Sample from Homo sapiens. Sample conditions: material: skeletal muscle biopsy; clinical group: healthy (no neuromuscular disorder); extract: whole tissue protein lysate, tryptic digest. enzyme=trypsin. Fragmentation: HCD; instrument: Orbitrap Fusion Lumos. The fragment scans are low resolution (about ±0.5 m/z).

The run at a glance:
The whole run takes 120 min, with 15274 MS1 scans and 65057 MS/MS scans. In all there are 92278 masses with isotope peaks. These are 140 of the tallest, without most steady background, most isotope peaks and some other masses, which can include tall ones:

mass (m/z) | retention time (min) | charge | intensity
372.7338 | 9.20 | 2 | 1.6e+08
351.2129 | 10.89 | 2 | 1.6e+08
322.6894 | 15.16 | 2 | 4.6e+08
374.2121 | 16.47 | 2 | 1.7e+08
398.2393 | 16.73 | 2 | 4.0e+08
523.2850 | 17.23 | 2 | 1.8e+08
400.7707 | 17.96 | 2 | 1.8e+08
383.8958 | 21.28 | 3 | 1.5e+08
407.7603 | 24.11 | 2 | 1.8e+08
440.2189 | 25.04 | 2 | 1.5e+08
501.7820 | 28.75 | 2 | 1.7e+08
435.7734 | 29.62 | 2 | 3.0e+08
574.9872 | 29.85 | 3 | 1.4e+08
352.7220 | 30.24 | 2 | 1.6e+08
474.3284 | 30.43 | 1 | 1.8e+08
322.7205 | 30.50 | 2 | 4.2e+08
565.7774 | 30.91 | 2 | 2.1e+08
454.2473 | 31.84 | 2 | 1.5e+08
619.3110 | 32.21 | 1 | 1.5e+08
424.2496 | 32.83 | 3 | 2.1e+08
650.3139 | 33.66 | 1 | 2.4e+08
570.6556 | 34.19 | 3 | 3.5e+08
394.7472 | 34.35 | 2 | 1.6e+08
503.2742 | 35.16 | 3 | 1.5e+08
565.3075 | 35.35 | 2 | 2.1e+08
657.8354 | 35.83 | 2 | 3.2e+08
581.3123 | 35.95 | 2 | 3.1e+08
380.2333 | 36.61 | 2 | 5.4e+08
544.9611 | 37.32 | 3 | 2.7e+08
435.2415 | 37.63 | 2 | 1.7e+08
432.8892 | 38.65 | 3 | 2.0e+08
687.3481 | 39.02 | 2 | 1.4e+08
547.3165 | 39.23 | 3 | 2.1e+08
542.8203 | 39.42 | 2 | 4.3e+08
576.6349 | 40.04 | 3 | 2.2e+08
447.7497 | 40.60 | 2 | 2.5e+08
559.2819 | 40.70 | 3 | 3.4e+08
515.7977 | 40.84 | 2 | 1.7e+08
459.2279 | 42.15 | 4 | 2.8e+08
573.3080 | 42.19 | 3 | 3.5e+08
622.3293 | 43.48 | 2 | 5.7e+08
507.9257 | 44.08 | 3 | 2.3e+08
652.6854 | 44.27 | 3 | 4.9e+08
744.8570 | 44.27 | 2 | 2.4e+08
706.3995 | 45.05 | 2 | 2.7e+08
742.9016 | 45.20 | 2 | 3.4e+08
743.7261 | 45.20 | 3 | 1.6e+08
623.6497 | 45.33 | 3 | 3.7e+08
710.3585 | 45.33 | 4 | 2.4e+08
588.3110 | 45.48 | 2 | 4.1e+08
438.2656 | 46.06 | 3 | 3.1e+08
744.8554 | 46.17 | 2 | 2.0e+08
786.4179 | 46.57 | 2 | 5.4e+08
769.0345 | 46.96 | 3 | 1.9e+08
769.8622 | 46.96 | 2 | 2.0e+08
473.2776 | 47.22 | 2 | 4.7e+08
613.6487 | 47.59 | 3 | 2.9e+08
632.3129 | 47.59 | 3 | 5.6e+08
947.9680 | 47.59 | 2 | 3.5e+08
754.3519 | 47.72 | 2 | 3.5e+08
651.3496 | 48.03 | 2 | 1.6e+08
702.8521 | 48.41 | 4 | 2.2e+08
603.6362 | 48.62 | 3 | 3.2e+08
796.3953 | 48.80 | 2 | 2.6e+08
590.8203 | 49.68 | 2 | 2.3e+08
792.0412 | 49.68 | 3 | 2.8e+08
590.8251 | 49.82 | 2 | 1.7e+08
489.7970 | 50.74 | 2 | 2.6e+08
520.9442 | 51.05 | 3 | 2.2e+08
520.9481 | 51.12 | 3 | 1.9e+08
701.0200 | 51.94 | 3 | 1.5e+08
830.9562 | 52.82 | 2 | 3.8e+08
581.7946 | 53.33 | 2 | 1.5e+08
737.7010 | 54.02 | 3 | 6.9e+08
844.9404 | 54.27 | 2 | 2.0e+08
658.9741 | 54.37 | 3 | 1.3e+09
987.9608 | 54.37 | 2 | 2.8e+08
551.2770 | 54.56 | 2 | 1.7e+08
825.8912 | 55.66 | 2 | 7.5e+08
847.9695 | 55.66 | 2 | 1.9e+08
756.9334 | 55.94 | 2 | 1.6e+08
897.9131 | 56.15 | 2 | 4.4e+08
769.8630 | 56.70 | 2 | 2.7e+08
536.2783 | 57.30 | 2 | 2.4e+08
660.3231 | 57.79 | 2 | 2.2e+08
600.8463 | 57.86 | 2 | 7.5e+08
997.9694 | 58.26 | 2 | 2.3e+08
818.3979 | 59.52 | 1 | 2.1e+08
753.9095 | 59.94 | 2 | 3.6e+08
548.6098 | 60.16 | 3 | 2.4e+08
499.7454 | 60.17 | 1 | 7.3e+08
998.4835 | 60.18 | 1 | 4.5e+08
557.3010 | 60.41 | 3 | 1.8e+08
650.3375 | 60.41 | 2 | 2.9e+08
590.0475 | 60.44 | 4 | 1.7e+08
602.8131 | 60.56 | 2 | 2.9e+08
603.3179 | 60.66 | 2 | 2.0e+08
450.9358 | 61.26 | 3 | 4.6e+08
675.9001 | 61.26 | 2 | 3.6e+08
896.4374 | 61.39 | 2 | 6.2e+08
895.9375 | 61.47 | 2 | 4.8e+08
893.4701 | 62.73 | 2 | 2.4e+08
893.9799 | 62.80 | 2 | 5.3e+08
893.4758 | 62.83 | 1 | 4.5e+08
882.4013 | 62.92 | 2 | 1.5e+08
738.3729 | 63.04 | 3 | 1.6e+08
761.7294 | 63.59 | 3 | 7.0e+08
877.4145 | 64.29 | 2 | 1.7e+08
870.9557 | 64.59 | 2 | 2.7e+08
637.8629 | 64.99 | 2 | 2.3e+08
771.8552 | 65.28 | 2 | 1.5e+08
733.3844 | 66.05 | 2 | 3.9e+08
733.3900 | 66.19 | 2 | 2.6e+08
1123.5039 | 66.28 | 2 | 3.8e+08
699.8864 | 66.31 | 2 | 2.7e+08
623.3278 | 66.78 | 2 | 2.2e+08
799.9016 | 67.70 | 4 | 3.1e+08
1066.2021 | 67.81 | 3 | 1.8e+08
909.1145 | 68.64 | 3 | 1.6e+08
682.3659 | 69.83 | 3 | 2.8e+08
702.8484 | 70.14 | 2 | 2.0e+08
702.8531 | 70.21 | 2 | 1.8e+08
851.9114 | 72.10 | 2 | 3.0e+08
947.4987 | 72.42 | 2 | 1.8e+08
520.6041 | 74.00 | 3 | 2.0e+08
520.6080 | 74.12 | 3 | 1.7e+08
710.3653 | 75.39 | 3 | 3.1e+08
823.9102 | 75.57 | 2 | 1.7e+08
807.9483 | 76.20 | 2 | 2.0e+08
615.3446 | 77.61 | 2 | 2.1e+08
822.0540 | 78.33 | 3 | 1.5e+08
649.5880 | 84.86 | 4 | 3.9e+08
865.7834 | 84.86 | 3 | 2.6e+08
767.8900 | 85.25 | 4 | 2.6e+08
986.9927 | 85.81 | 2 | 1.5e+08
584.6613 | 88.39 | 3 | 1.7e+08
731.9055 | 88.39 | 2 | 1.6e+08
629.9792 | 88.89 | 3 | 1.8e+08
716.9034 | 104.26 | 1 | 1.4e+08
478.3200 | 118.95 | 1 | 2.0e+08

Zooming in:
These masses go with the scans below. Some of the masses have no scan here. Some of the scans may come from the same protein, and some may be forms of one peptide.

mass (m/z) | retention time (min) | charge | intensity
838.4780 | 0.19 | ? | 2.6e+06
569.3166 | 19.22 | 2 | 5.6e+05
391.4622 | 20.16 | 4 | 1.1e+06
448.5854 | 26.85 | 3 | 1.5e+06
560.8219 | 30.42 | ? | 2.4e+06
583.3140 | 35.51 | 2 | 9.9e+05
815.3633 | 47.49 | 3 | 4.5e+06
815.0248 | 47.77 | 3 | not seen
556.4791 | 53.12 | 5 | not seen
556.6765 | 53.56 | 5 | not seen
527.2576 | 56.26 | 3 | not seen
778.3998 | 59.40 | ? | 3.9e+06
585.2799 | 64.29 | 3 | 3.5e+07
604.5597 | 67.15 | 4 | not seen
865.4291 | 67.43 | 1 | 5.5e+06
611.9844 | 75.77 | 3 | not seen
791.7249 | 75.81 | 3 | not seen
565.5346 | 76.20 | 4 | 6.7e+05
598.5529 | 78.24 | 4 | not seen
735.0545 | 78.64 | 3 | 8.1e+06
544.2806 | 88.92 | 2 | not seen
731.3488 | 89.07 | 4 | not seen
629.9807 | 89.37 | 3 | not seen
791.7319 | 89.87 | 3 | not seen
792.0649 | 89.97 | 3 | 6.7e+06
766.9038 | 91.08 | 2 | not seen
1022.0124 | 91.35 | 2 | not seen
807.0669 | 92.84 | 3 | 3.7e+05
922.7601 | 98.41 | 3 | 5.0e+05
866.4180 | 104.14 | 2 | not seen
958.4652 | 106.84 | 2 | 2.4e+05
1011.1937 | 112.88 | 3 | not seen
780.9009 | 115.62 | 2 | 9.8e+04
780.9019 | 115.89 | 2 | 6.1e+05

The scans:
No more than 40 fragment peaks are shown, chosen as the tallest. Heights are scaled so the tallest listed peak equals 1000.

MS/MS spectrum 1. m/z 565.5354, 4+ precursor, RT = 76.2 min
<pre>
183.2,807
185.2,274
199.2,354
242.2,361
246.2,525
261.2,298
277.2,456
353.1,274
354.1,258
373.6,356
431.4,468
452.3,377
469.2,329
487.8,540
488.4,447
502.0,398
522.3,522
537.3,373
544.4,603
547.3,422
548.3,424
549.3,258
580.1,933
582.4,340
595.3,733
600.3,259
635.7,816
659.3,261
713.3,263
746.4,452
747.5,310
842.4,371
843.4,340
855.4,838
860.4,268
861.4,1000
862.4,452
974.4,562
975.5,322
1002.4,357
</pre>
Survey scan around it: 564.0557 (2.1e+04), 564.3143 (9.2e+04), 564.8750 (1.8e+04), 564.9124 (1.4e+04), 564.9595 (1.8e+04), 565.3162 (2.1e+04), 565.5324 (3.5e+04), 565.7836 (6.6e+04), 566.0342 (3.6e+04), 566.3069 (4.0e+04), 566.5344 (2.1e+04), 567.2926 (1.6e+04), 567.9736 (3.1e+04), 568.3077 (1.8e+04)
Candidate: Q(deam)NKDLMELQALIDSHFEAR
Assignment confidence: leaning, 65%
Close rivals: QN(deam)KDLMELQALIDSHFEAR, doubtful, 20%; QNKDLMELQALIDSHFEAR as its M+1 isotope, doubtful, 10%
Protein: Troponin T, fast skeletal muscle (TNNT3, P45378)
Annotated peaks, assuming the first:
246.2,y2
522.3,y4
659.3,y5
746.4,y6
861.4,y7
974.4,y8
544.4,y9 2+
600.3,b5
860.4,b7
469.2,b4-H2O
713.3,b6-H2O
842.4,b7-H2O
580.1,y10 2+ or b15 3+
862.4,y7 M+1
975.5,y8 M+1

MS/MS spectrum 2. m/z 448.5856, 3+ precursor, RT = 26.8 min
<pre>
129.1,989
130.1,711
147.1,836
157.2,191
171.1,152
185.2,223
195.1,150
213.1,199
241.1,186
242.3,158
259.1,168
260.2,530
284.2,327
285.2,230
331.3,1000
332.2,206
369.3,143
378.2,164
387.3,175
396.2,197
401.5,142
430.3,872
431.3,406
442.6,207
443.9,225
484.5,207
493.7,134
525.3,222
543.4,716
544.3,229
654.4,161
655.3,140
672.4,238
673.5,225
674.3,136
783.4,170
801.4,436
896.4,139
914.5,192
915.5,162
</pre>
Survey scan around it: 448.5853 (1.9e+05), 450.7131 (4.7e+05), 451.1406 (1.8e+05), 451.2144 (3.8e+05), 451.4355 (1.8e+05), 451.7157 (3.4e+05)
Candidate: (fo)-KKEEEELVALK
Assignment confidence: tentative, 50%
Close rivals: K(fo)KEEEELVALK, doubtful, 30%
These differ only in where the modification sits.
Protein: Troponin T, fast skeletal muscle (TNNT3, P45378) (or a close relative), if the peptide is right
Annotated peaks, assuming the first:
147.1,y1
260.2,y2
331.3,y3
430.3,y4
157.2,b1
914.5,b7
396.2,b3-H2O
525.3,b4-H2O
896.4,b7-H2O
129.1,a1 or y1-H2O
401.5,y7 2+ or b6 2+
543.4,y5 or b4
654.4,y6-H2O or b5-H2O
672.4,y6 or b5
783.4,y7-H2O or b6-H2O
801.4,b6 or y7
442.6,parent-H2O 3+

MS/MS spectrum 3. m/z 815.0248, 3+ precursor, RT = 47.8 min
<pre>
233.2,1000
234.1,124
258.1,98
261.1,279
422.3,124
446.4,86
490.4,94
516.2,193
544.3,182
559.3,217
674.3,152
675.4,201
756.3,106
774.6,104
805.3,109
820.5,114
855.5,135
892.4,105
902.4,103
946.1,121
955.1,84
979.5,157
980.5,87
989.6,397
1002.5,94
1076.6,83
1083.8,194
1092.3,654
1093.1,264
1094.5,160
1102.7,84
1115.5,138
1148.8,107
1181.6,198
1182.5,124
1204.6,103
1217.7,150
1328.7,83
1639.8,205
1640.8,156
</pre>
Candidate: FIYENHPDVFSDSSMDHFQK
Assignment confidence: confident, 99%
Close rivals: none found
Protein: Myozenin-1 (MYOZ1, Q9NP98)
Annotated peaks:
422.3,y3
559.3,y4
674.3,y5
805.3,y6
892.4,y7
979.5,y8
490.4,y8 2+
1094.5,y9
1181.6,y10
1328.7,y11
1639.8,y14
820.5,y14 2+
946.1,y16 2+
1092.3,y18 2+
261.1,b2
1115.5,b9
675.4,b11 2+
258.1,y2-NH3
1002.5,b17-H2O 2+
233.2,a2
1148.8,y19 2+ or b19 2+
980.5,y8 M+1
1182.5,y10 M+1
1640.8,y14 M+1

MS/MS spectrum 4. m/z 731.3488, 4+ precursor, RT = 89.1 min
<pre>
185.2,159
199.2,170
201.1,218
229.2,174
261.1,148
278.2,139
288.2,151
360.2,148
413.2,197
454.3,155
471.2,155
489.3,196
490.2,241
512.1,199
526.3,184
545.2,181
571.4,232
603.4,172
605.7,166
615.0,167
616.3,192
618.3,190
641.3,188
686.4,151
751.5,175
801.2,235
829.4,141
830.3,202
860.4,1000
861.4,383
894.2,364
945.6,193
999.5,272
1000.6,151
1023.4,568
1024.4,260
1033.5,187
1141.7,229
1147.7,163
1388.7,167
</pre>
Candidate: RMPC(cam)AEDYLSVVLNQLC(gsh)VLHEK
Assignment confidence: fairly confident, 85%
Close rivals: none found
Protein: Albumin (ALB, P02768)
Annotated peaks:
413.2,y3
526.3,y4
1033.5,y6
751.5,y10 2+
801.2,y11 2+
894.2,y13 2+
288.2,b2
545.2,b4
616.3,b5
860.4,b7
1023.4,b8
512.1,b8 2+
945.6,b16 2+
1388.7,y9 or b21 2+
861.4,b7 M+1
1024.4,b8 M+1

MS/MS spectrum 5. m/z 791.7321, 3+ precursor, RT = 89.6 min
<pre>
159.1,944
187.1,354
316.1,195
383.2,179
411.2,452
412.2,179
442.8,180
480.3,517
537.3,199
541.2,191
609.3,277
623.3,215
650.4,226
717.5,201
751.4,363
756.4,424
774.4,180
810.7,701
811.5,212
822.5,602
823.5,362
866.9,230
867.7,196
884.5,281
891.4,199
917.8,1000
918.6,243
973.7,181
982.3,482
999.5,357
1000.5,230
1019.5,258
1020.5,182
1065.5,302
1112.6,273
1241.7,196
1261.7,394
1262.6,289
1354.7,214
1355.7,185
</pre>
Candidate: ELWE(-h2o)TLHQLEIDKFEFGEK
Assignment confidence: doubtful, 35%
Close rivals: E(-h2o)LWETLHQLEIDKFEFGEK, doubtful, 30%; ELWET(-h2o)LHQLEIDKFEFGEK, doubtful, 20%
These differ only in where the modification sits.
Protein: Troponin T, fast skeletal muscle (TNNT3, P45378)
Annotated peaks, assuming the first:
480.3,y4
609.3,y5
756.4,y6
884.5,y7
442.8,y7 2+
999.5,y8
1112.6,y9
1241.7,y10
1354.7,y11
810.7,y13 2+
866.9,y14 2+
917.8,y15 2+
891.4,b7
1019.5,b8
1261.7,b10
316.1,y3-NH3
411.2,b3-H2O
623.3,b5-H2O
159.1,imm W
1000.5,y8 M+1
1020.5,b8 M+1
1262.6,b10 M+1
1355.7,y11 M+1

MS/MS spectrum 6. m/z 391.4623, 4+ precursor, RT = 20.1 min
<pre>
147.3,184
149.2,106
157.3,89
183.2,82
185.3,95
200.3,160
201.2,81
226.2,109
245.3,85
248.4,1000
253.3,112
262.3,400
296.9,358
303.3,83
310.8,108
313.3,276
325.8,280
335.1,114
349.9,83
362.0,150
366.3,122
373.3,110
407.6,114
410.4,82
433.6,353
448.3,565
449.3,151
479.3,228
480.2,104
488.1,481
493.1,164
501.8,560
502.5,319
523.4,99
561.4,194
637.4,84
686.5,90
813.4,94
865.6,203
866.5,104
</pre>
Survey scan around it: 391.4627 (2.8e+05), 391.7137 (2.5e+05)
Candidate: (fo)-RKPLNIDHLGEDK
Assignment confidence: leaning, 80%
Close rivals: RK(fo)PLNIDHLGEDK, doubtful, 5%
These differ only in where the modification sits.
Protein: Troponin T, fast skeletal muscle (TNNT3, P45378)
Annotated peaks, assuming the first:
147.3,y1
262.3,y2
448.3,y4
561.4,y5
349.9,y6 2+
813.4,y7
407.6,y7 2+
185.3,b1
313.3,b2
410.4,b3
523.4,b4
637.4,b5
865.6,b7
433.6,b7 2+
501.8,b8 2+
373.3,y3-H2O
449.3,y4 M+1
866.5,b7 M+1

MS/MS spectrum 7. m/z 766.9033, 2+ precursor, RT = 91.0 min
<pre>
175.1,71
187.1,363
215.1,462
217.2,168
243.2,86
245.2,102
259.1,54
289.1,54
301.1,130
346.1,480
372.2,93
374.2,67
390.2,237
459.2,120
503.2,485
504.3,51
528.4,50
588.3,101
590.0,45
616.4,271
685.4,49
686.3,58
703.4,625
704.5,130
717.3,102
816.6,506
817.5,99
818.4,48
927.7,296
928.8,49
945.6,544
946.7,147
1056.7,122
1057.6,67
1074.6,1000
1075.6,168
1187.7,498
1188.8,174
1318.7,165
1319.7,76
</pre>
Candidate: DVMLEELSLLTNR
Assignment confidence: confident, 99%
Close rivals: none found
Protein: Myozenin-1 (MYOZ1, Q9NP98)
Annotated peaks:
175.1,y1
289.1,y2
390.2,y3
503.2,y4
616.4,y5
703.4,y6
816.6,y7
945.6,y8
1074.6,y9
1187.7,y10
1318.7,y11
215.1,b2
346.1,b3
459.2,b4
588.3,b5
717.3,b6
372.2,y3-H2O
685.4,y6-H2O
686.3,y6-NH3
187.1,a2
504.3,y4 M+1
704.5,y6 M+1
817.5,y7 M+1
946.7,y8 M+1
1075.6,y9 M+1
1188.8,y10 M+1
1319.7,y11 M+1

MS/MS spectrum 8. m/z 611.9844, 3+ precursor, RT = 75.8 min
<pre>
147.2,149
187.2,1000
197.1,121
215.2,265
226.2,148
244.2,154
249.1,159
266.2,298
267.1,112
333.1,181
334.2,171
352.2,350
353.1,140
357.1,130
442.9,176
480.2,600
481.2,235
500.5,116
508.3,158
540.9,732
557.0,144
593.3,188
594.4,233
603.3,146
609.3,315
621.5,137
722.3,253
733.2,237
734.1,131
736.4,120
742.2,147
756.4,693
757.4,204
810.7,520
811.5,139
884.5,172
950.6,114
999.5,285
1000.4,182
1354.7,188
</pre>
Candidate: TLHQLEIDKFEFGEK
Assignment confidence: confident, 99%
Close rivals: none found
Protein: Troponin T, fast skeletal muscle (TNNT3, P45378)
Annotated peaks:
147.2,y1
333.1,y3
609.3,y5
756.4,y6
884.5,y7
442.9,y7 2+
999.5,y8
500.5,y8 2+
557.0,y9 2+
621.5,y10 2+
742.2,y12 2+
810.7,y13 2+
540.9,y13 3+
215.2,b2
352.2,b3
593.3,b5
722.3,b6
950.6,b8
197.1,b2-H2O
187.2,a2
480.2,y4 or b4
1354.7,y11 or b11
757.4,y6 M+1
1000.4,y8 M+1

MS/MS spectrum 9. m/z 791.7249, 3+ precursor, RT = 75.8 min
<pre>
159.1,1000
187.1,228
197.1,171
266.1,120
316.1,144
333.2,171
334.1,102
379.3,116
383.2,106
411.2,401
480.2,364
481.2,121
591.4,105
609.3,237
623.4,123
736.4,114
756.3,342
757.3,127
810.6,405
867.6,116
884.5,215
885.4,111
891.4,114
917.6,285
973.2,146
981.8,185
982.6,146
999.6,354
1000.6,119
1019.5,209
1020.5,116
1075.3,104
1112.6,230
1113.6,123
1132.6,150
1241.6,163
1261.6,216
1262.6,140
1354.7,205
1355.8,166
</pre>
Compared with scan 8, the neutral mass is about 539.22 Da heavier. Recurring here: that scan's y3, y5, y6, y7, y8 and y13 2+. Shifted by that mass: scan 8's b3 to 891.4 (b7 here), b5 to 1132.6 (b9 here), b6 to 1261.6 (b10 here).
Candidate: E(-h2o)LWETLHQLEIDKFEFGEK
Assignment confidence: tentative, 50%
Close rivals: ELWE(-h2o)TLHQLEIDKFEFGEK, doubtful, 30%; ELWET(-h2o)LHQLEIDKFEFGEK, doubtful, 10%
These differ only in where the modification sits.
Protein: Troponin T, fast skeletal muscle (TNNT3, P45378)
Annotated peaks, assuming the first:
333.2,y3
480.2,y4
609.3,y5
756.3,y6
884.5,y7
999.6,y8
1112.6,y9
1241.6,y10
1354.7,y11
810.6,y13 2+
917.6,y15 2+
981.8,y16 2+
1075.3,y17 2+
411.2,b3
891.4,b7
1019.5,b8
1132.6,b9
1261.6,b10
316.1,y3-NH3
591.4,y5-H2O
973.2,y16-H2O 2+
197.1,a2
383.2,a3
736.4,b6-H2O or b12-H2O 2+
159.1,imm W
481.2,y4 M+1
757.3,y6 M+1
885.4,y7 M+1
1000.6,y8 M+1
1020.5,b8 M+1
1113.6,y9 M+1
1262.6,b10 M+1
1355.8,y11 M+1

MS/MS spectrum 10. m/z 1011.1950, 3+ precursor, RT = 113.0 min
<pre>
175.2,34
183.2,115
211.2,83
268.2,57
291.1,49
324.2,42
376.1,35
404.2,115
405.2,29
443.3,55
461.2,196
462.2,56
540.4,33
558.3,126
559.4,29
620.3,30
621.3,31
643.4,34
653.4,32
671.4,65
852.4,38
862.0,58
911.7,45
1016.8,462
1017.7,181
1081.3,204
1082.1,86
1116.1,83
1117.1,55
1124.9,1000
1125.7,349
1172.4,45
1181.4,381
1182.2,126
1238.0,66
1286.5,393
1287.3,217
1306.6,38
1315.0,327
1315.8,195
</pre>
Candidate: (fo)-FDLGPLLSEPLVLYNQNLSNRPSFNR
Assignment confidence: tentative, 40%
Close rivals: none found
Protein: Myozenin-1 (MYOZ1, Q9NP98), if the peptide is right
Annotated peaks:
175.2,y1
620.3,y5
862.0,y14 2+
911.7,y15 2+
1016.8,y17 2+
1081.3,y18 2+
1124.9,y19 2+
1181.4,y20 2+
1238.0,y21 2+
1286.5,y22 2+
1315.0,y23 2+
291.1,b2
404.2,b3
461.2,b4
558.3,b5
671.4,b6
443.3,b4-H2O
540.4,b5-H2O
653.4,b6-H2O
376.1,a3
643.4,a6
1116.1,y19-NH3 2+ or y19-H2O 2+
405.2,b3 M+1
462.2,b4 M+1
559.4,b5 M+1

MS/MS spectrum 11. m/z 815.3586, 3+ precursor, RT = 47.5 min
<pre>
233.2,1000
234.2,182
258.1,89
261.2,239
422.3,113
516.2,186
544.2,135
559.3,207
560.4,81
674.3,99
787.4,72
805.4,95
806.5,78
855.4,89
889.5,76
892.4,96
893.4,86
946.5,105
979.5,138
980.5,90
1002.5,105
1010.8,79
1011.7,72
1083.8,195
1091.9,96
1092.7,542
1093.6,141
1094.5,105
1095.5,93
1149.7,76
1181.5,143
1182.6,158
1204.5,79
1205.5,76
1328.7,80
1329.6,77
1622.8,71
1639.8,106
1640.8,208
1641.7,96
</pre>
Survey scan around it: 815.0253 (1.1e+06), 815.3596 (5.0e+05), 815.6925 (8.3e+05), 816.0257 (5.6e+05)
Candidate: FIYEN(deam)HPDVFSDSSMDHFQK
Assignment confidence: tentative, 40%
Close rivals: none found
Protein: Myozenin-1 (MYOZ1, Q9NP98), if the peptide is right
Annotated peaks:
422.3,y3
559.3,y4
674.3,y5
892.4,y7
979.5,y8
1094.5,y9
1181.5,y10
1328.7,y11
946.5,y16 2+
1010.8,y17 2+
1092.7,y18 2+
261.2,b2
1149.7,b19 2+
258.1,y2-NH3
233.2,a2
805.4,y6 or b6
1639.8,y14 or b14
560.4,y4 M+1
980.5,y8 M+1
1329.6,y11 M+1

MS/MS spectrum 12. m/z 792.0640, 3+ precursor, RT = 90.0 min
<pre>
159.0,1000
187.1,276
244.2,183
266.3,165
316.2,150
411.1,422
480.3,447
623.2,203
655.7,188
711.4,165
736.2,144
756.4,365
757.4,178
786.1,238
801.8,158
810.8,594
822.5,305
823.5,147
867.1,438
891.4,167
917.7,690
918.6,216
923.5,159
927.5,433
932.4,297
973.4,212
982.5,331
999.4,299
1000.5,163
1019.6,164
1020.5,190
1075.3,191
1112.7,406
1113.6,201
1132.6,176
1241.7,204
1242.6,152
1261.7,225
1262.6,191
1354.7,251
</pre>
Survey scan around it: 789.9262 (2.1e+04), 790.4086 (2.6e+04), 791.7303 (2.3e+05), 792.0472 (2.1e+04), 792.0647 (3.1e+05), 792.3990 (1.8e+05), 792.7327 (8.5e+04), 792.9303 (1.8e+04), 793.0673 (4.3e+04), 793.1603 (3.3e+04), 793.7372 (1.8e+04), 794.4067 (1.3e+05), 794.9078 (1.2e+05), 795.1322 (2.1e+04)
Candidate: not identified

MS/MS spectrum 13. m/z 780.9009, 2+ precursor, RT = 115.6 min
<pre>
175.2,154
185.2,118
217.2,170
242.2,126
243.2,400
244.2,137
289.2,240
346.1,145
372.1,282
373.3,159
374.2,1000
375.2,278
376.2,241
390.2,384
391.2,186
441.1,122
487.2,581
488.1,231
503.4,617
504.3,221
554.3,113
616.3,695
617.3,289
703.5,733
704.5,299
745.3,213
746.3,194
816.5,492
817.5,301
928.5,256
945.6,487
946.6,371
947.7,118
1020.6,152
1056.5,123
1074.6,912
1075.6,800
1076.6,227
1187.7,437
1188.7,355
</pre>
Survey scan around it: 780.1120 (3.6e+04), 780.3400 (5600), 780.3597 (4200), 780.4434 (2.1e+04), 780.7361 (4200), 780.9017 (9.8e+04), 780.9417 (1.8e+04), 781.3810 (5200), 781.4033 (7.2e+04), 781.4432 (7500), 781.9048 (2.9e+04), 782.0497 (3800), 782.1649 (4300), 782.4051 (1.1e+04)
Against scan 7, this peptide measures about 28.00 Da heavier. Recurring here: scan 7's y2, y3, y4, y6, y7, y8, y9 and y10. Shifted by that mass: scan 7's b2 to 243.2, b3 to 374.2, b4 to 487.2, b5 to 616.3, b6 to 745.3.
Candidate: (fo)-DVMLEELSLLTNR
Assignment confidence: fairly confident, 90%
Close rivals: none found
Protein: Myozenin-1 (MYOZ1, Q9NP98)
Annotated peaks:
175.2,y1
289.2,y2
390.2,y3
503.4,y4
703.5,y6
816.5,y7
945.6,y8
1074.6,y9
1187.7,y10
243.2,b2
374.2,b3
487.2,b4
616.3,b5
745.3,b6
1056.5,y9-H2O
346.1,a3
928.5,y8-NH3 or b8-NH3
375.2,b3 M+1
488.1,b4 M+1
504.3,y4 M+1
617.3,b5 M+1
704.5,y6 M+1
817.5,y7 M+1
946.6,y8 M+1
1188.7,y10 M+1

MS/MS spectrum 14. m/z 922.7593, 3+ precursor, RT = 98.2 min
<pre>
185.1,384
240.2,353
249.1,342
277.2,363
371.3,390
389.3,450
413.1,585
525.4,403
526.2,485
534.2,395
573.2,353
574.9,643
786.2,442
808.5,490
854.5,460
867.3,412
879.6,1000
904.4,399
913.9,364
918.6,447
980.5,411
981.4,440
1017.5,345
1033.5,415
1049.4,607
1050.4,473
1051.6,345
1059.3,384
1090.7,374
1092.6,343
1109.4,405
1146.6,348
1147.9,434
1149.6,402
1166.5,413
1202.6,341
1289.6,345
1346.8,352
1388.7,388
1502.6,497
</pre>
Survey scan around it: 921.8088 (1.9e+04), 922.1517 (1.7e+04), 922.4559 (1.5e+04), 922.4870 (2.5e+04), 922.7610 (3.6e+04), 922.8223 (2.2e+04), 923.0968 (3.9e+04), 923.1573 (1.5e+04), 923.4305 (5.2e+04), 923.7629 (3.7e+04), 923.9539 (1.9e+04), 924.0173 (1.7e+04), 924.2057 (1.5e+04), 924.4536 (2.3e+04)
Candidate: MPC(cam)AEDYLSVVLNQLC(gsh)VLHEK
Assignment confidence: tentative, 40%
Close rivals: none found
Protein: Albumin (ALB, P02768), if the peptide is right
Annotated peaks:
413.1,y3
1033.5,y6
1146.6,y7
1388.7,y9
389.3,b3
980.5,b8
1166.5,b10
574.9,b10-H2O 2+
867.3,b7 or b15 2+

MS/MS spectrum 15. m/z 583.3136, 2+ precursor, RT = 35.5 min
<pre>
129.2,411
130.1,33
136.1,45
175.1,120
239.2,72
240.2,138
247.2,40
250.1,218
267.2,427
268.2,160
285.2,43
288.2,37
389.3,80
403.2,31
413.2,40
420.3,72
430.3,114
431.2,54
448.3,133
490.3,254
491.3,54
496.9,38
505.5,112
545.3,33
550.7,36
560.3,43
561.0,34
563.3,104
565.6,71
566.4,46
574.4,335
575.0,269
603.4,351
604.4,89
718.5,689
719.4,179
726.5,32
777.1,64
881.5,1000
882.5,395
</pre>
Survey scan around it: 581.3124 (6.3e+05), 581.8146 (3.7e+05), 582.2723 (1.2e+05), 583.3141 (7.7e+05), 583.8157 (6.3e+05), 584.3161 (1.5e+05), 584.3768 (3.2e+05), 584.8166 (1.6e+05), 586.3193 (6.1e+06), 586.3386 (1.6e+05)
Candidate: (fo)-QKYDITTLR
Assignment confidence: fairly confident, 85%
Close rivals: none found
Protein: Troponin T, fast skeletal muscle (TNNT3, P45378)
Annotated peaks:
175.1,y1
288.2,y2
389.3,y3
490.3,y4
603.4,y5
718.5,y6
881.5,y7
505.5,y8 2+
285.2,b2
448.3,b3
563.3,b4
267.2,b2-H2O
430.3,b3-H2O
545.3,b4-H2O
129.2,a1
420.3,a3
574.4,parent-H2O 2+
136.1,imm Y
491.3,y4 M+1
604.4,y5 M+1
719.4,y6 M+1
882.5,y7 M+1

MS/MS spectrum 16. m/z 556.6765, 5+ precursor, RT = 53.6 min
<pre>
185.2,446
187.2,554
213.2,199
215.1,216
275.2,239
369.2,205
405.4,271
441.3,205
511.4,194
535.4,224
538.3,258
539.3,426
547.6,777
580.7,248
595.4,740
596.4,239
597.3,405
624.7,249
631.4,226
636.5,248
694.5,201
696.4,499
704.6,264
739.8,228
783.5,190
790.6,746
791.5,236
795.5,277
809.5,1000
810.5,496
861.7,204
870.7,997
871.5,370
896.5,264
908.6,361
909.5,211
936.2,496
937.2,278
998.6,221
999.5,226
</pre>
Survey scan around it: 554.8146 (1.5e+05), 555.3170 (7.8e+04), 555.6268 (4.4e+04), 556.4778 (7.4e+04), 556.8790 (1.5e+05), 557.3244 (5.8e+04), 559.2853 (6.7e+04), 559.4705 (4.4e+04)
Candidate: LVRPEVDVMC(cam)TAFHDNEETFLKK as its M+1 isotope
Assignment confidence: leaning, 65%
Close rivals: LVRPEVDVMC(cam)TAFHDN(deam)EETFLKK, doubtful, 20%
Protein: Albumin (ALB, P02768)
Annotated peaks, assuming the first:
275.2,y2
535.4,y4
636.5,y5
704.6,y11 2+
739.8,y12 2+
790.6,y13 2+
870.7,y14 2+
580.7,y14 3+
936.2,y15 2+
624.7,y15 3+
213.2,b2
369.2,b3
595.4,b5
694.5,b6
809.5,b7
405.4,b7 2+
908.6,b8
861.7,y14-H2O 2+
998.6,b17-H2O 2+
185.2,a2 or b3 2+
596.4,b5 M+1
810.5,b7 M+1
909.5,b8 M+1

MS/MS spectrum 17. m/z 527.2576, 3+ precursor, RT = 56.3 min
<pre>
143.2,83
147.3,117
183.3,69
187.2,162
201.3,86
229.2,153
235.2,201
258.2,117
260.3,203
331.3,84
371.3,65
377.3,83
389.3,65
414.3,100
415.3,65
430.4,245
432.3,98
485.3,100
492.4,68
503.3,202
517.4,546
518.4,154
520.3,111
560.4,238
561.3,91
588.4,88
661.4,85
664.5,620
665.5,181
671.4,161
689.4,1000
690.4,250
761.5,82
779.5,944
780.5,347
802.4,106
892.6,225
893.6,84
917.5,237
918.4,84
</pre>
Candidate: SQDTKTTQGNGGQTR as its M+1 isotope
Assignment confidence: fairly confident, 85%
Close rivals: none found
Protein: Alpha-N-acetylgalactosaminide alpha-2,6-sialyltransferase 1 (ST6GALNAC1, Q9NSC7)
Annotated peaks:
689.4,y7
432.3,b4
560.4,b5
661.4,b6
588.4,b12 2+
258.2,y2-H2O
414.3,b4-H2O
331.3,b3 or b6 2+
561.3,b5 M+1
690.4,y7 M+1

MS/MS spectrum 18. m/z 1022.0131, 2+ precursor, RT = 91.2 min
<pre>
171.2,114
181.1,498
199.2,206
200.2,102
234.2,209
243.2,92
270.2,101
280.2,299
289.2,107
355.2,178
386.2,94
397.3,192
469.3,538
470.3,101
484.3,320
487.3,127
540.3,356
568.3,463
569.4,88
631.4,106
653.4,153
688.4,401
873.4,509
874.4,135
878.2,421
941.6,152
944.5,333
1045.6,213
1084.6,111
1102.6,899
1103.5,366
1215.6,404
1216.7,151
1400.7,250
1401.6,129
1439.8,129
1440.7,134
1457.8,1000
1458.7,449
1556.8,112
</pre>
Candidate: (fo)-FLPTVGGQLGTAGQGFSYSK
Assignment confidence: leaning, 80%
Close rivals: none found
Protein: Myozenin-1 (MYOZ1, Q9NP98), if the peptide is right
Annotated peaks:
234.2,y2
397.3,y3
484.3,y4
631.4,y5
688.4,y6
873.4,y8
944.5,y9
1045.6,y10
1102.6,y11
1215.6,y12
1400.7,y14
1457.8,y15
1556.8,y16
878.2,y18 2+
289.2,b2
386.2,b3
487.3,b4
941.6,b9
1084.6,y11-H2O
1439.8,y15-H2O
1440.7,y15-NH3
469.3,b4-H2O
568.3,b5-H2O
470.3,b4-H2O M+1
569.4,b5-H2O M+1
874.4,y8 M+1
1103.5,y11 M+1
1216.7,y12 M+1
1401.6,y14 M+1
1458.7,y15 M+1

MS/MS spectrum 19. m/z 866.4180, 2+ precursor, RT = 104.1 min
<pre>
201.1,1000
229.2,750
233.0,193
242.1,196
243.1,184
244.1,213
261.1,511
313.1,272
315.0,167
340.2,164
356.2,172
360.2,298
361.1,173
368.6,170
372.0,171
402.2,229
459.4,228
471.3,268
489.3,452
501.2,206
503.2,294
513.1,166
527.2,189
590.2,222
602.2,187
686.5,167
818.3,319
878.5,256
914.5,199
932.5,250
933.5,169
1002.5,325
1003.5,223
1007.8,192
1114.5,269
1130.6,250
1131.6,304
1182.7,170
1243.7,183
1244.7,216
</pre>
Candidate: DLMELQALIDSHFEA
Assignment confidence: confident, 99%
Close rivals: none found
Protein: Troponin T, fast skeletal muscle (TNNT3, P45378)
Annotated peaks:
503.2,y4
590.2,y5
818.3,y7
1002.5,y9
1130.6,y10
1243.7,y11
229.2,b2
360.2,b3
489.3,b4
602.2,b5
914.5,b8
471.3,b4-H2O
201.1,a2
1003.5,y9 M+1

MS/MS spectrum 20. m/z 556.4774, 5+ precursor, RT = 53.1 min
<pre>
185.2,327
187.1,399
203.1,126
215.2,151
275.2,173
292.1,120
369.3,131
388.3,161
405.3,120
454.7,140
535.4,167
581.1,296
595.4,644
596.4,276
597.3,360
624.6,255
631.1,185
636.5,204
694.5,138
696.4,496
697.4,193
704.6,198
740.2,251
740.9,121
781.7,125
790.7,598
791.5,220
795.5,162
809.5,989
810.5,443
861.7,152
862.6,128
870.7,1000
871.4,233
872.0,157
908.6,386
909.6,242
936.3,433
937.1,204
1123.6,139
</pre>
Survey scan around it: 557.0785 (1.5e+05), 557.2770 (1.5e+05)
Candidate: LVRPEVDVMC(cam)TAFHDNEETFLKK
Assignment confidence: confident, 99%
Close rivals: none found
Protein: Albumin (ALB, P02768)
Annotated peaks:
275.2,y2
388.3,y3
535.4,y4
636.5,y5
1123.6,y9
631.1,y10 2+
704.6,y11 2+
740.2,y12 2+
790.7,y13 2+
870.7,y14 2+
936.3,y15 2+
624.6,y15 3+
369.3,b3
595.4,b5
694.5,b6
809.5,b7
405.3,b7 2+
908.6,b8
185.2,a2 or b3 2+
596.4,b5 M+1
810.5,b7 M+1
909.6,b8 M+1

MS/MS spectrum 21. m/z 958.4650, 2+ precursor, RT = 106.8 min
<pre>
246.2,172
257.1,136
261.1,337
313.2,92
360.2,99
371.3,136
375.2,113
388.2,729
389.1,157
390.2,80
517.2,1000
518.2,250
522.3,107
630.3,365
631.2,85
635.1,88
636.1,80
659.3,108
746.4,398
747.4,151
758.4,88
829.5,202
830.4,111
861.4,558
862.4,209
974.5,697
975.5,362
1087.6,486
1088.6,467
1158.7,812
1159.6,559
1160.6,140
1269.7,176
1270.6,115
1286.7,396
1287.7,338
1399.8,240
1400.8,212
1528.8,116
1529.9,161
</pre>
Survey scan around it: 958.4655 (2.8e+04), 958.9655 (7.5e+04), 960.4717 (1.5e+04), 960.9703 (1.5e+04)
Candidate: (fo)-DLMELQALIDSHFEAR
Assignment confidence: fairly confident, 85%
Close rivals: none found
Protein: Troponin T, fast skeletal muscle (TNNT3, P45378)
Annotated peaks:
246.2,y2
375.2,y3
522.3,y4
659.3,y5
746.4,y6
861.4,y7
974.5,y8
1087.6,y9
1158.7,y10
1286.7,y11
1399.8,y12
1528.8,y13
257.1,b2
388.2,b3
517.2,b4
630.3,b5
758.4,b6
829.5,b7
1269.7,y11-NH3
635.1,y11-H2O 2+
360.2,a3
389.1,b3 M+1
518.2,b4 M+1
631.2,b5 M+1
747.4,y6 M+1
830.4,b7 M+1
862.4,y7 M+1
975.5,y8 M+1
1159.6,y10 M+1
1270.6,y11-NH3 M+1
1287.7,y11 M+1
1400.8,y12 M+1

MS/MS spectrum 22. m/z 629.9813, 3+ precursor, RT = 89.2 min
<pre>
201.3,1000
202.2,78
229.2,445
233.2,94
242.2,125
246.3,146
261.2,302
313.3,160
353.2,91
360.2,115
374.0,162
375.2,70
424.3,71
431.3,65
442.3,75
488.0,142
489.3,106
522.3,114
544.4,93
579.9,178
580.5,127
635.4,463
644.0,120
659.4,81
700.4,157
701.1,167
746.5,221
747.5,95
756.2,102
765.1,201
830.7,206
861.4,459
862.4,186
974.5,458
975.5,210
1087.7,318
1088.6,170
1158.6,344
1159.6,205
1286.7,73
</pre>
Against scan 21, this peptide measures about 27.99 Da lighter. The peaks in common include that scan's y4, y5, y6, y7, y8, y9, y10 and y11. Shifted by that mass: scan 21's b2 to 229.2, b3 to 360.2, b4 to 489.3.
Candidate: DLMELQALIDSHFEAR
Assignment confidence: confident, 99%
Close rivals: none found
Protein: Troponin T, fast skeletal muscle (TNNT3, P45378)
Annotated peaks:
246.3,y2
522.3,y4
659.4,y5
746.5,y6
374.0,y6 2+
861.4,y7
431.3,y7 2+
974.5,y8
488.0,y8 2+
1087.7,y9
544.4,y9 2+
1158.6,y10
579.9,y10 2+
1286.7,y11
644.0,y11 2+
700.4,y12 2+
765.1,y13 2+
830.7,y14 2+
229.2,b2
360.2,b3
489.3,b4
756.2,y13-H2O 2+
201.3,a2
747.5,y6 M+1
862.4,y7 M+1
975.5,y8 M+1
1088.6,y9 M+1
1159.6,y10 M+1

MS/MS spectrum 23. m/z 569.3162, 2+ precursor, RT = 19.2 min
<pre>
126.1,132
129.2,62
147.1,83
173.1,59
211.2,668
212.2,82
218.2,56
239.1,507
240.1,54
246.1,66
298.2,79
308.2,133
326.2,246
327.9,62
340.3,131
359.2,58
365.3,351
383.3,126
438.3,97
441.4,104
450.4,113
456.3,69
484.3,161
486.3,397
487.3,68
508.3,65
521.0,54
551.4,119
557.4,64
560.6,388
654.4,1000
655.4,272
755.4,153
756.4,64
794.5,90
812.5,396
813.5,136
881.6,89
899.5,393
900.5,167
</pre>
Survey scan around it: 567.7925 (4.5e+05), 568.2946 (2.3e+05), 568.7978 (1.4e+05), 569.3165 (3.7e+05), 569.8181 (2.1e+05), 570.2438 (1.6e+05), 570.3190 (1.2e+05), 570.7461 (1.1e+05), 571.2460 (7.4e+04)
Candidate: (fo)-PLSGTPAPNKK
Assignment confidence: fairly confident, 90%
Close rivals: none found
Protein: Myozenin-1 (MYOZ1, Q9NP98)
Annotated peaks:
147.1,y1
486.3,y4
557.4,y5
654.4,y6
327.9,y6 2+
755.4,y7
812.5,y8
899.5,y9
450.4,y9 2+
126.1,b1
239.1,b2
326.2,b3
383.3,b4
484.3,b5
129.2,y1-H2O
794.5,y8-H2O
881.6,y9-H2O
441.4,y9-H2O 2+
308.2,b3-H2O
365.3,b4-H2O
211.2,a2
298.2,a3
456.3,a5
560.6,parent-H2O 2+
487.3,y4 M+1
655.4,y6 M+1
756.4,y7 M+1
813.5,y8 M+1
900.5,y9 M+1

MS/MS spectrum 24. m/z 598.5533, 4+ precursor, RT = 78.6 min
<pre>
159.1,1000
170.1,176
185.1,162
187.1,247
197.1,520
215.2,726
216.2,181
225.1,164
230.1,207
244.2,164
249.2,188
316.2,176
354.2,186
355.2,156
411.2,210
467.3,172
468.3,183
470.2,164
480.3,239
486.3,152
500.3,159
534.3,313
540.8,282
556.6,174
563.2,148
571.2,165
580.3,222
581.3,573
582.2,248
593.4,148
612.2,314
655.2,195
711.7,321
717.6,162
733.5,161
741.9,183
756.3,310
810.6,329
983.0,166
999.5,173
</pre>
Relative to scan 8, this peptide measures about 557.25 Da heavier. Recurring here: scan 8's y6, y8, y8 2+, y9 2+, y12 2+, y13 2+ and y13 3+.
Candidate: ELWETLHQLEIDKFEFGEK
Assignment confidence: fairly confident, 90%
Close rivals: none found
Protein: Troponin T, fast skeletal muscle (TNNT3, P45378)
Annotated peaks:
480.3,y4
756.3,y6
999.5,y8
500.3,y8 2+
556.6,y9 2+
741.9,y12 2+
810.6,y13 2+
540.8,y13 3+
612.2,y15 3+
655.2,y16 3+
316.2,y3-NH3
225.1,b2-H2O
411.2,b3-H2O
215.2,a2
159.1,imm W

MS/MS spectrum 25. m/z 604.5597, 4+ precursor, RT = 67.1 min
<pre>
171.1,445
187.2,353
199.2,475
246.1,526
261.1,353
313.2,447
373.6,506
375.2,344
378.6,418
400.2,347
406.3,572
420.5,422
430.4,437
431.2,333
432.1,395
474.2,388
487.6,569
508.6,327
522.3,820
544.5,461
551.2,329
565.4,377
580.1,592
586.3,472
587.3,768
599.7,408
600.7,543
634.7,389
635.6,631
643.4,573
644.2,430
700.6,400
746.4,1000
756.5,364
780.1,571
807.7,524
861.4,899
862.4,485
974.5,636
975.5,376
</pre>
Relative to scan 22, this peptide measures about 527.29 Da heavier. The peaks in common include scan 22's y2, y4, y6, y7, y8, y10 2+ and y12 2+. Moved by the same mass: that scan's b2 to 756.5 (b6 here).
Candidate: RQN(deam)KDLMELQALIDSHFEAR
Assignment confidence: tentative, 55%
Close rivals: RQ(deam)NKDLMELQALIDSHFEAR, doubtful, 30%; R(cit)QNKDLMELQALIDSHFEAR, doubtful, 10%
These differ only in where the modification sits.
Protein: Troponin T, fast skeletal muscle (TNNT3, P45378)
Annotated peaks, assuming the first:
246.1,y2
375.2,y3
522.3,y4
746.4,y6
861.4,y7
974.5,y8
580.1,y10 2+
700.6,y12 2+
400.2,b3
643.4,b5
756.5,b6
565.4,b9 2+
862.4,y7 M+1
975.5,y8 M+1

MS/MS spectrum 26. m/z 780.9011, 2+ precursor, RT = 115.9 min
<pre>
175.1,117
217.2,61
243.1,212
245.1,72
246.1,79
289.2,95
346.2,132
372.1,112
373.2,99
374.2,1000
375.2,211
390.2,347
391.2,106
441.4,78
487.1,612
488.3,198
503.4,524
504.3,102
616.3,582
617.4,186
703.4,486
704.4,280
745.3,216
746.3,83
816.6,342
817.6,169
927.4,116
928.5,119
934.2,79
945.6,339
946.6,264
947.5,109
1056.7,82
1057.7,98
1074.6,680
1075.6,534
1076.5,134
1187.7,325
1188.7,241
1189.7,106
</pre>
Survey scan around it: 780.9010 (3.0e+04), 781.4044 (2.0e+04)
Same precursor as scan 13 and at about the same time. The peaks in common include scan 13's y2, y3, y4, y6, y7, y8, y9 and y10.
Candidate: (fo)-DVMLEELSLLTNR
Assignment confidence: fairly confident, 90%
Close rivals: none found
Protein: Myozenin-1 (MYOZ1, Q9NP98)
Annotated peaks:
175.1,y1
289.2,y2
390.2,y3
503.4,y4
703.4,y6
816.6,y7
945.6,y8
1074.6,y9
1187.7,y10
243.1,b2
374.2,b3
487.1,b4
616.3,b5
745.3,b6
372.1,y3-H2O
1056.7,y9-H2O
927.4,b8-H2O
346.2,a3
375.2,b3 M+1
391.2,y3 M+1
488.3,b4 M+1
504.3,y4 M+1
617.4,b5 M+1
704.4,y6 M+1
746.3,b6 M+1
817.6,y7 M+1
1075.6,y9 M+1
1188.7,y10 M+1

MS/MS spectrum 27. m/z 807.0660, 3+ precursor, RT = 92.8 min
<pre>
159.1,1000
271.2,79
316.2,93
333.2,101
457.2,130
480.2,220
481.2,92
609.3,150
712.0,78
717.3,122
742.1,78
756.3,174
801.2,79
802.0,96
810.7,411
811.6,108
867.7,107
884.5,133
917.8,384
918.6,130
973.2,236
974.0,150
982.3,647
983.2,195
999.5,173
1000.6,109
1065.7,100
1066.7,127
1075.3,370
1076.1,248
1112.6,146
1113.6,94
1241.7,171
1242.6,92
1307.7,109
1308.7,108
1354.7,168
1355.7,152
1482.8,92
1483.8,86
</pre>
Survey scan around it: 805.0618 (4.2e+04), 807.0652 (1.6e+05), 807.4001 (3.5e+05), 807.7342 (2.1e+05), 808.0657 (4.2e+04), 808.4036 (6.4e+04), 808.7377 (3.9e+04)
Relative to scan 24, this peptide measures about 27.99 Da heavier. The peaks in common include scan 24's y4, y6, y8, y12 2+ and y13 2+.
Candidate: (fo)-ELWETLHQLEIDKFEFGEK
Assignment confidence: leaning, 80%
Close rivals: none found
Protein: Troponin T, fast skeletal muscle (TNNT3, P45378), if the peptide is right
Annotated peaks:
333.2,y3
480.2,y4
609.3,y5
756.3,y6
884.5,y7
999.5,y8
1112.6,y9
1241.7,y10
1354.7,y11
1482.8,y12
742.1,y12 2+
810.7,y13 2+
917.8,y15 2+
982.3,y16 2+
1075.3,y17 2+
717.3,y17 3+
271.2,b2
457.2,b3
1307.7,b10
316.2,y3-NH3
973.2,y16-H2O 2+
801.2,parent-H2O 3+
159.1,imm W
481.2,y4 M+1
1000.6,y8 M+1
1113.6,y9 M+1
1242.6,y10 M+1
1308.7,b10 M+1
1355.7,y11 M+1
1483.8,y12 M+1

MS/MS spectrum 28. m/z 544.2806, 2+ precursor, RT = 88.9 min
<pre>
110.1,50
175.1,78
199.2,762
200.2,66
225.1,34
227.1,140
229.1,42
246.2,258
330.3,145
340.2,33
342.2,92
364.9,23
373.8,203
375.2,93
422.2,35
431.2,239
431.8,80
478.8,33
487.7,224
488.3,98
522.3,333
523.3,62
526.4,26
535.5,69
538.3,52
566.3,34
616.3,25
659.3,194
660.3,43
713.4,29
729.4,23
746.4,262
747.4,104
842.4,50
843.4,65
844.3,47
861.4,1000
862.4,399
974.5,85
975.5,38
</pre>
Against scan 22, this peptide measures about 800.38 Da lighter. Recurring here: scan 22's y4, y5, y6, y6 2+, y7, y7 2+, y8 and y8 2+.
Candidate: LIDSHFEAR
Assignment confidence: confident, 99%
Close rivals: none found
Protein: Troponin T, fast skeletal muscle (TNNT3, P45378)
Annotated peaks:
175.1,y1
246.2,y2
375.2,y3
522.3,y4
659.3,y5
330.3,y5 2+
746.4,y6
373.8,y6 2+
861.4,y7
431.2,y7 2+
974.5,y8
487.7,y8 2+
227.1,b2
342.2,b3
566.3,b5
713.4,b6
842.4,b7
229.1,y2-NH3
729.4,y6-NH3
843.4,y7-H2O
478.8,y8-H2O 2+
199.2,a2
538.3,a5
535.5,parent-H2O 2+
110.1,imm H
523.3,y4 M+1
660.3,y5 M+1
747.4,y6 M+1
862.4,y7 M+1
975.5,y8 M+1

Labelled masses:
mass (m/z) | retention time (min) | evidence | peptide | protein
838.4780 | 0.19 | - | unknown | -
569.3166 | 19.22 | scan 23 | (fo)-PLSGTPAPNKK | MYOZ1
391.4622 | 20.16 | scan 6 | (fo)-RKPLNIDHLGEDK (site uncertain) | TNNT3
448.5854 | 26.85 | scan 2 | (fo)-KKEEEELVALK (uncertain) | TNNT3 (or a close relative), if the peptide is right
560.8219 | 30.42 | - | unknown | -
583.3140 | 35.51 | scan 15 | (fo)-QKYDITTLR | TNNT3
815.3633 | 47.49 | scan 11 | FIYEN(deam)HPDVFSDSSMDHFQK (only a guess) | MYOZ1, if the peptide is right
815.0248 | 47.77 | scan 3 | FIYENHPDVFSDSSMDHFQK | MYOZ1
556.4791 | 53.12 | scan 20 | LVRPEVDVMC(cam)TAFHDNEETFLKK | ALB
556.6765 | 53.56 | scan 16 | LVRPEVDVMC(cam)TAFHDNEETFLKK as its M+1 isotope (modification uncertain) | ALB
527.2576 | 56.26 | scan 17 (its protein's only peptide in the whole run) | SQDTKTTQGNGGQTR as its M+1 isotope | ST6GALNAC1 (rests on one peptide)
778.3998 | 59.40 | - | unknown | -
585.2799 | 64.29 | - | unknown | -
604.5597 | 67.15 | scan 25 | RQN(deam)KDLMELQALIDSHFEAR (site uncertain) | TNNT3
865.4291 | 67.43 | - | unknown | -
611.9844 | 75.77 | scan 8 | TLHQLEIDKFEFGEK | TNNT3
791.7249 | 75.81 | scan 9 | E(-h2o)LWETLHQLEIDKFEFGEK (site uncertain) | TNNT3
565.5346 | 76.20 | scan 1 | Q(deam)NKDLMELQALIDSHFEAR (modification uncertain) | TNNT3
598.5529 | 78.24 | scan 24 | ELWETLHQLEIDKFEFGEK | TNNT3
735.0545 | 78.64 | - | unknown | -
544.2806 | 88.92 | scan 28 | LIDSHFEAR | TNNT3
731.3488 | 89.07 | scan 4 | RMPC(cam)AEDYLSVVLNQLC(gsh)VLHEK | ALB
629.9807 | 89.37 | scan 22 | DLMELQALIDSHFEAR | TNNT3
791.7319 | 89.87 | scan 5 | ELWE(-h2o)TLHQLEIDKFEFGEK (site uncertain) | TNNT3
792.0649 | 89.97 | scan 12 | unknown | -
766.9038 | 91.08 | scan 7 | DVMLEELSLLTNR | MYOZ1
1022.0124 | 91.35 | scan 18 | (fo)-FLPTVGGQLGTAGQGFSYSK (uncertain) | MYOZ1, if the peptide is right
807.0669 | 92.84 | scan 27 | (fo)-ELWETLHQLEIDKFEFGEK (uncertain) | TNNT3, if the peptide is right
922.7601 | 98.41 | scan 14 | MPC(cam)AEDYLSVVLNQLC(gsh)VLHEK (only a guess) | ALB, if the peptide is right
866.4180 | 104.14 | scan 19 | DLMELQALIDSHFEA | TNNT3
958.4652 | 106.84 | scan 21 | (fo)-DLMELQALIDSHFEAR | TNNT3
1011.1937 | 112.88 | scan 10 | (fo)-FDLGPLLSEPLVLYNQNLSNRPSFNR (only a guess) | MYOZ1, if the peptide is right
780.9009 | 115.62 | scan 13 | (fo)-DVMLEELSLLTNR | MYOZ1
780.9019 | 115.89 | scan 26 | (fo)-DVMLEELSLLTNR | MYOZ1

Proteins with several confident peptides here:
- Scans 1, 5, 6, 8, 9, 15, 19, 21, 22, 24, 25 and 28: 9 peptides of Troponin T, fast skeletal muscle (TNNT3, P45378). These scans cover residues 74-93, 194-206, 213-231 and 235-243 of its 269 residues. Scans 2 and 27 may belong here too.
- Scans 3, 7, 13, 23 and 26: 3 peptides of Myozenin-1 (MYOZ1, Q9NP98). These scans cover residues 2-12, 43-55 and 70-89 of its 299 residues. Scans 10, 11 and 18 may belong here too.
- Scans 4, 16 and 20: 2 peptides of Albumin (ALB, P02768). These scans cover residues 139-161 and 469-490 of its 609 residues. Scan 14 may belong here too.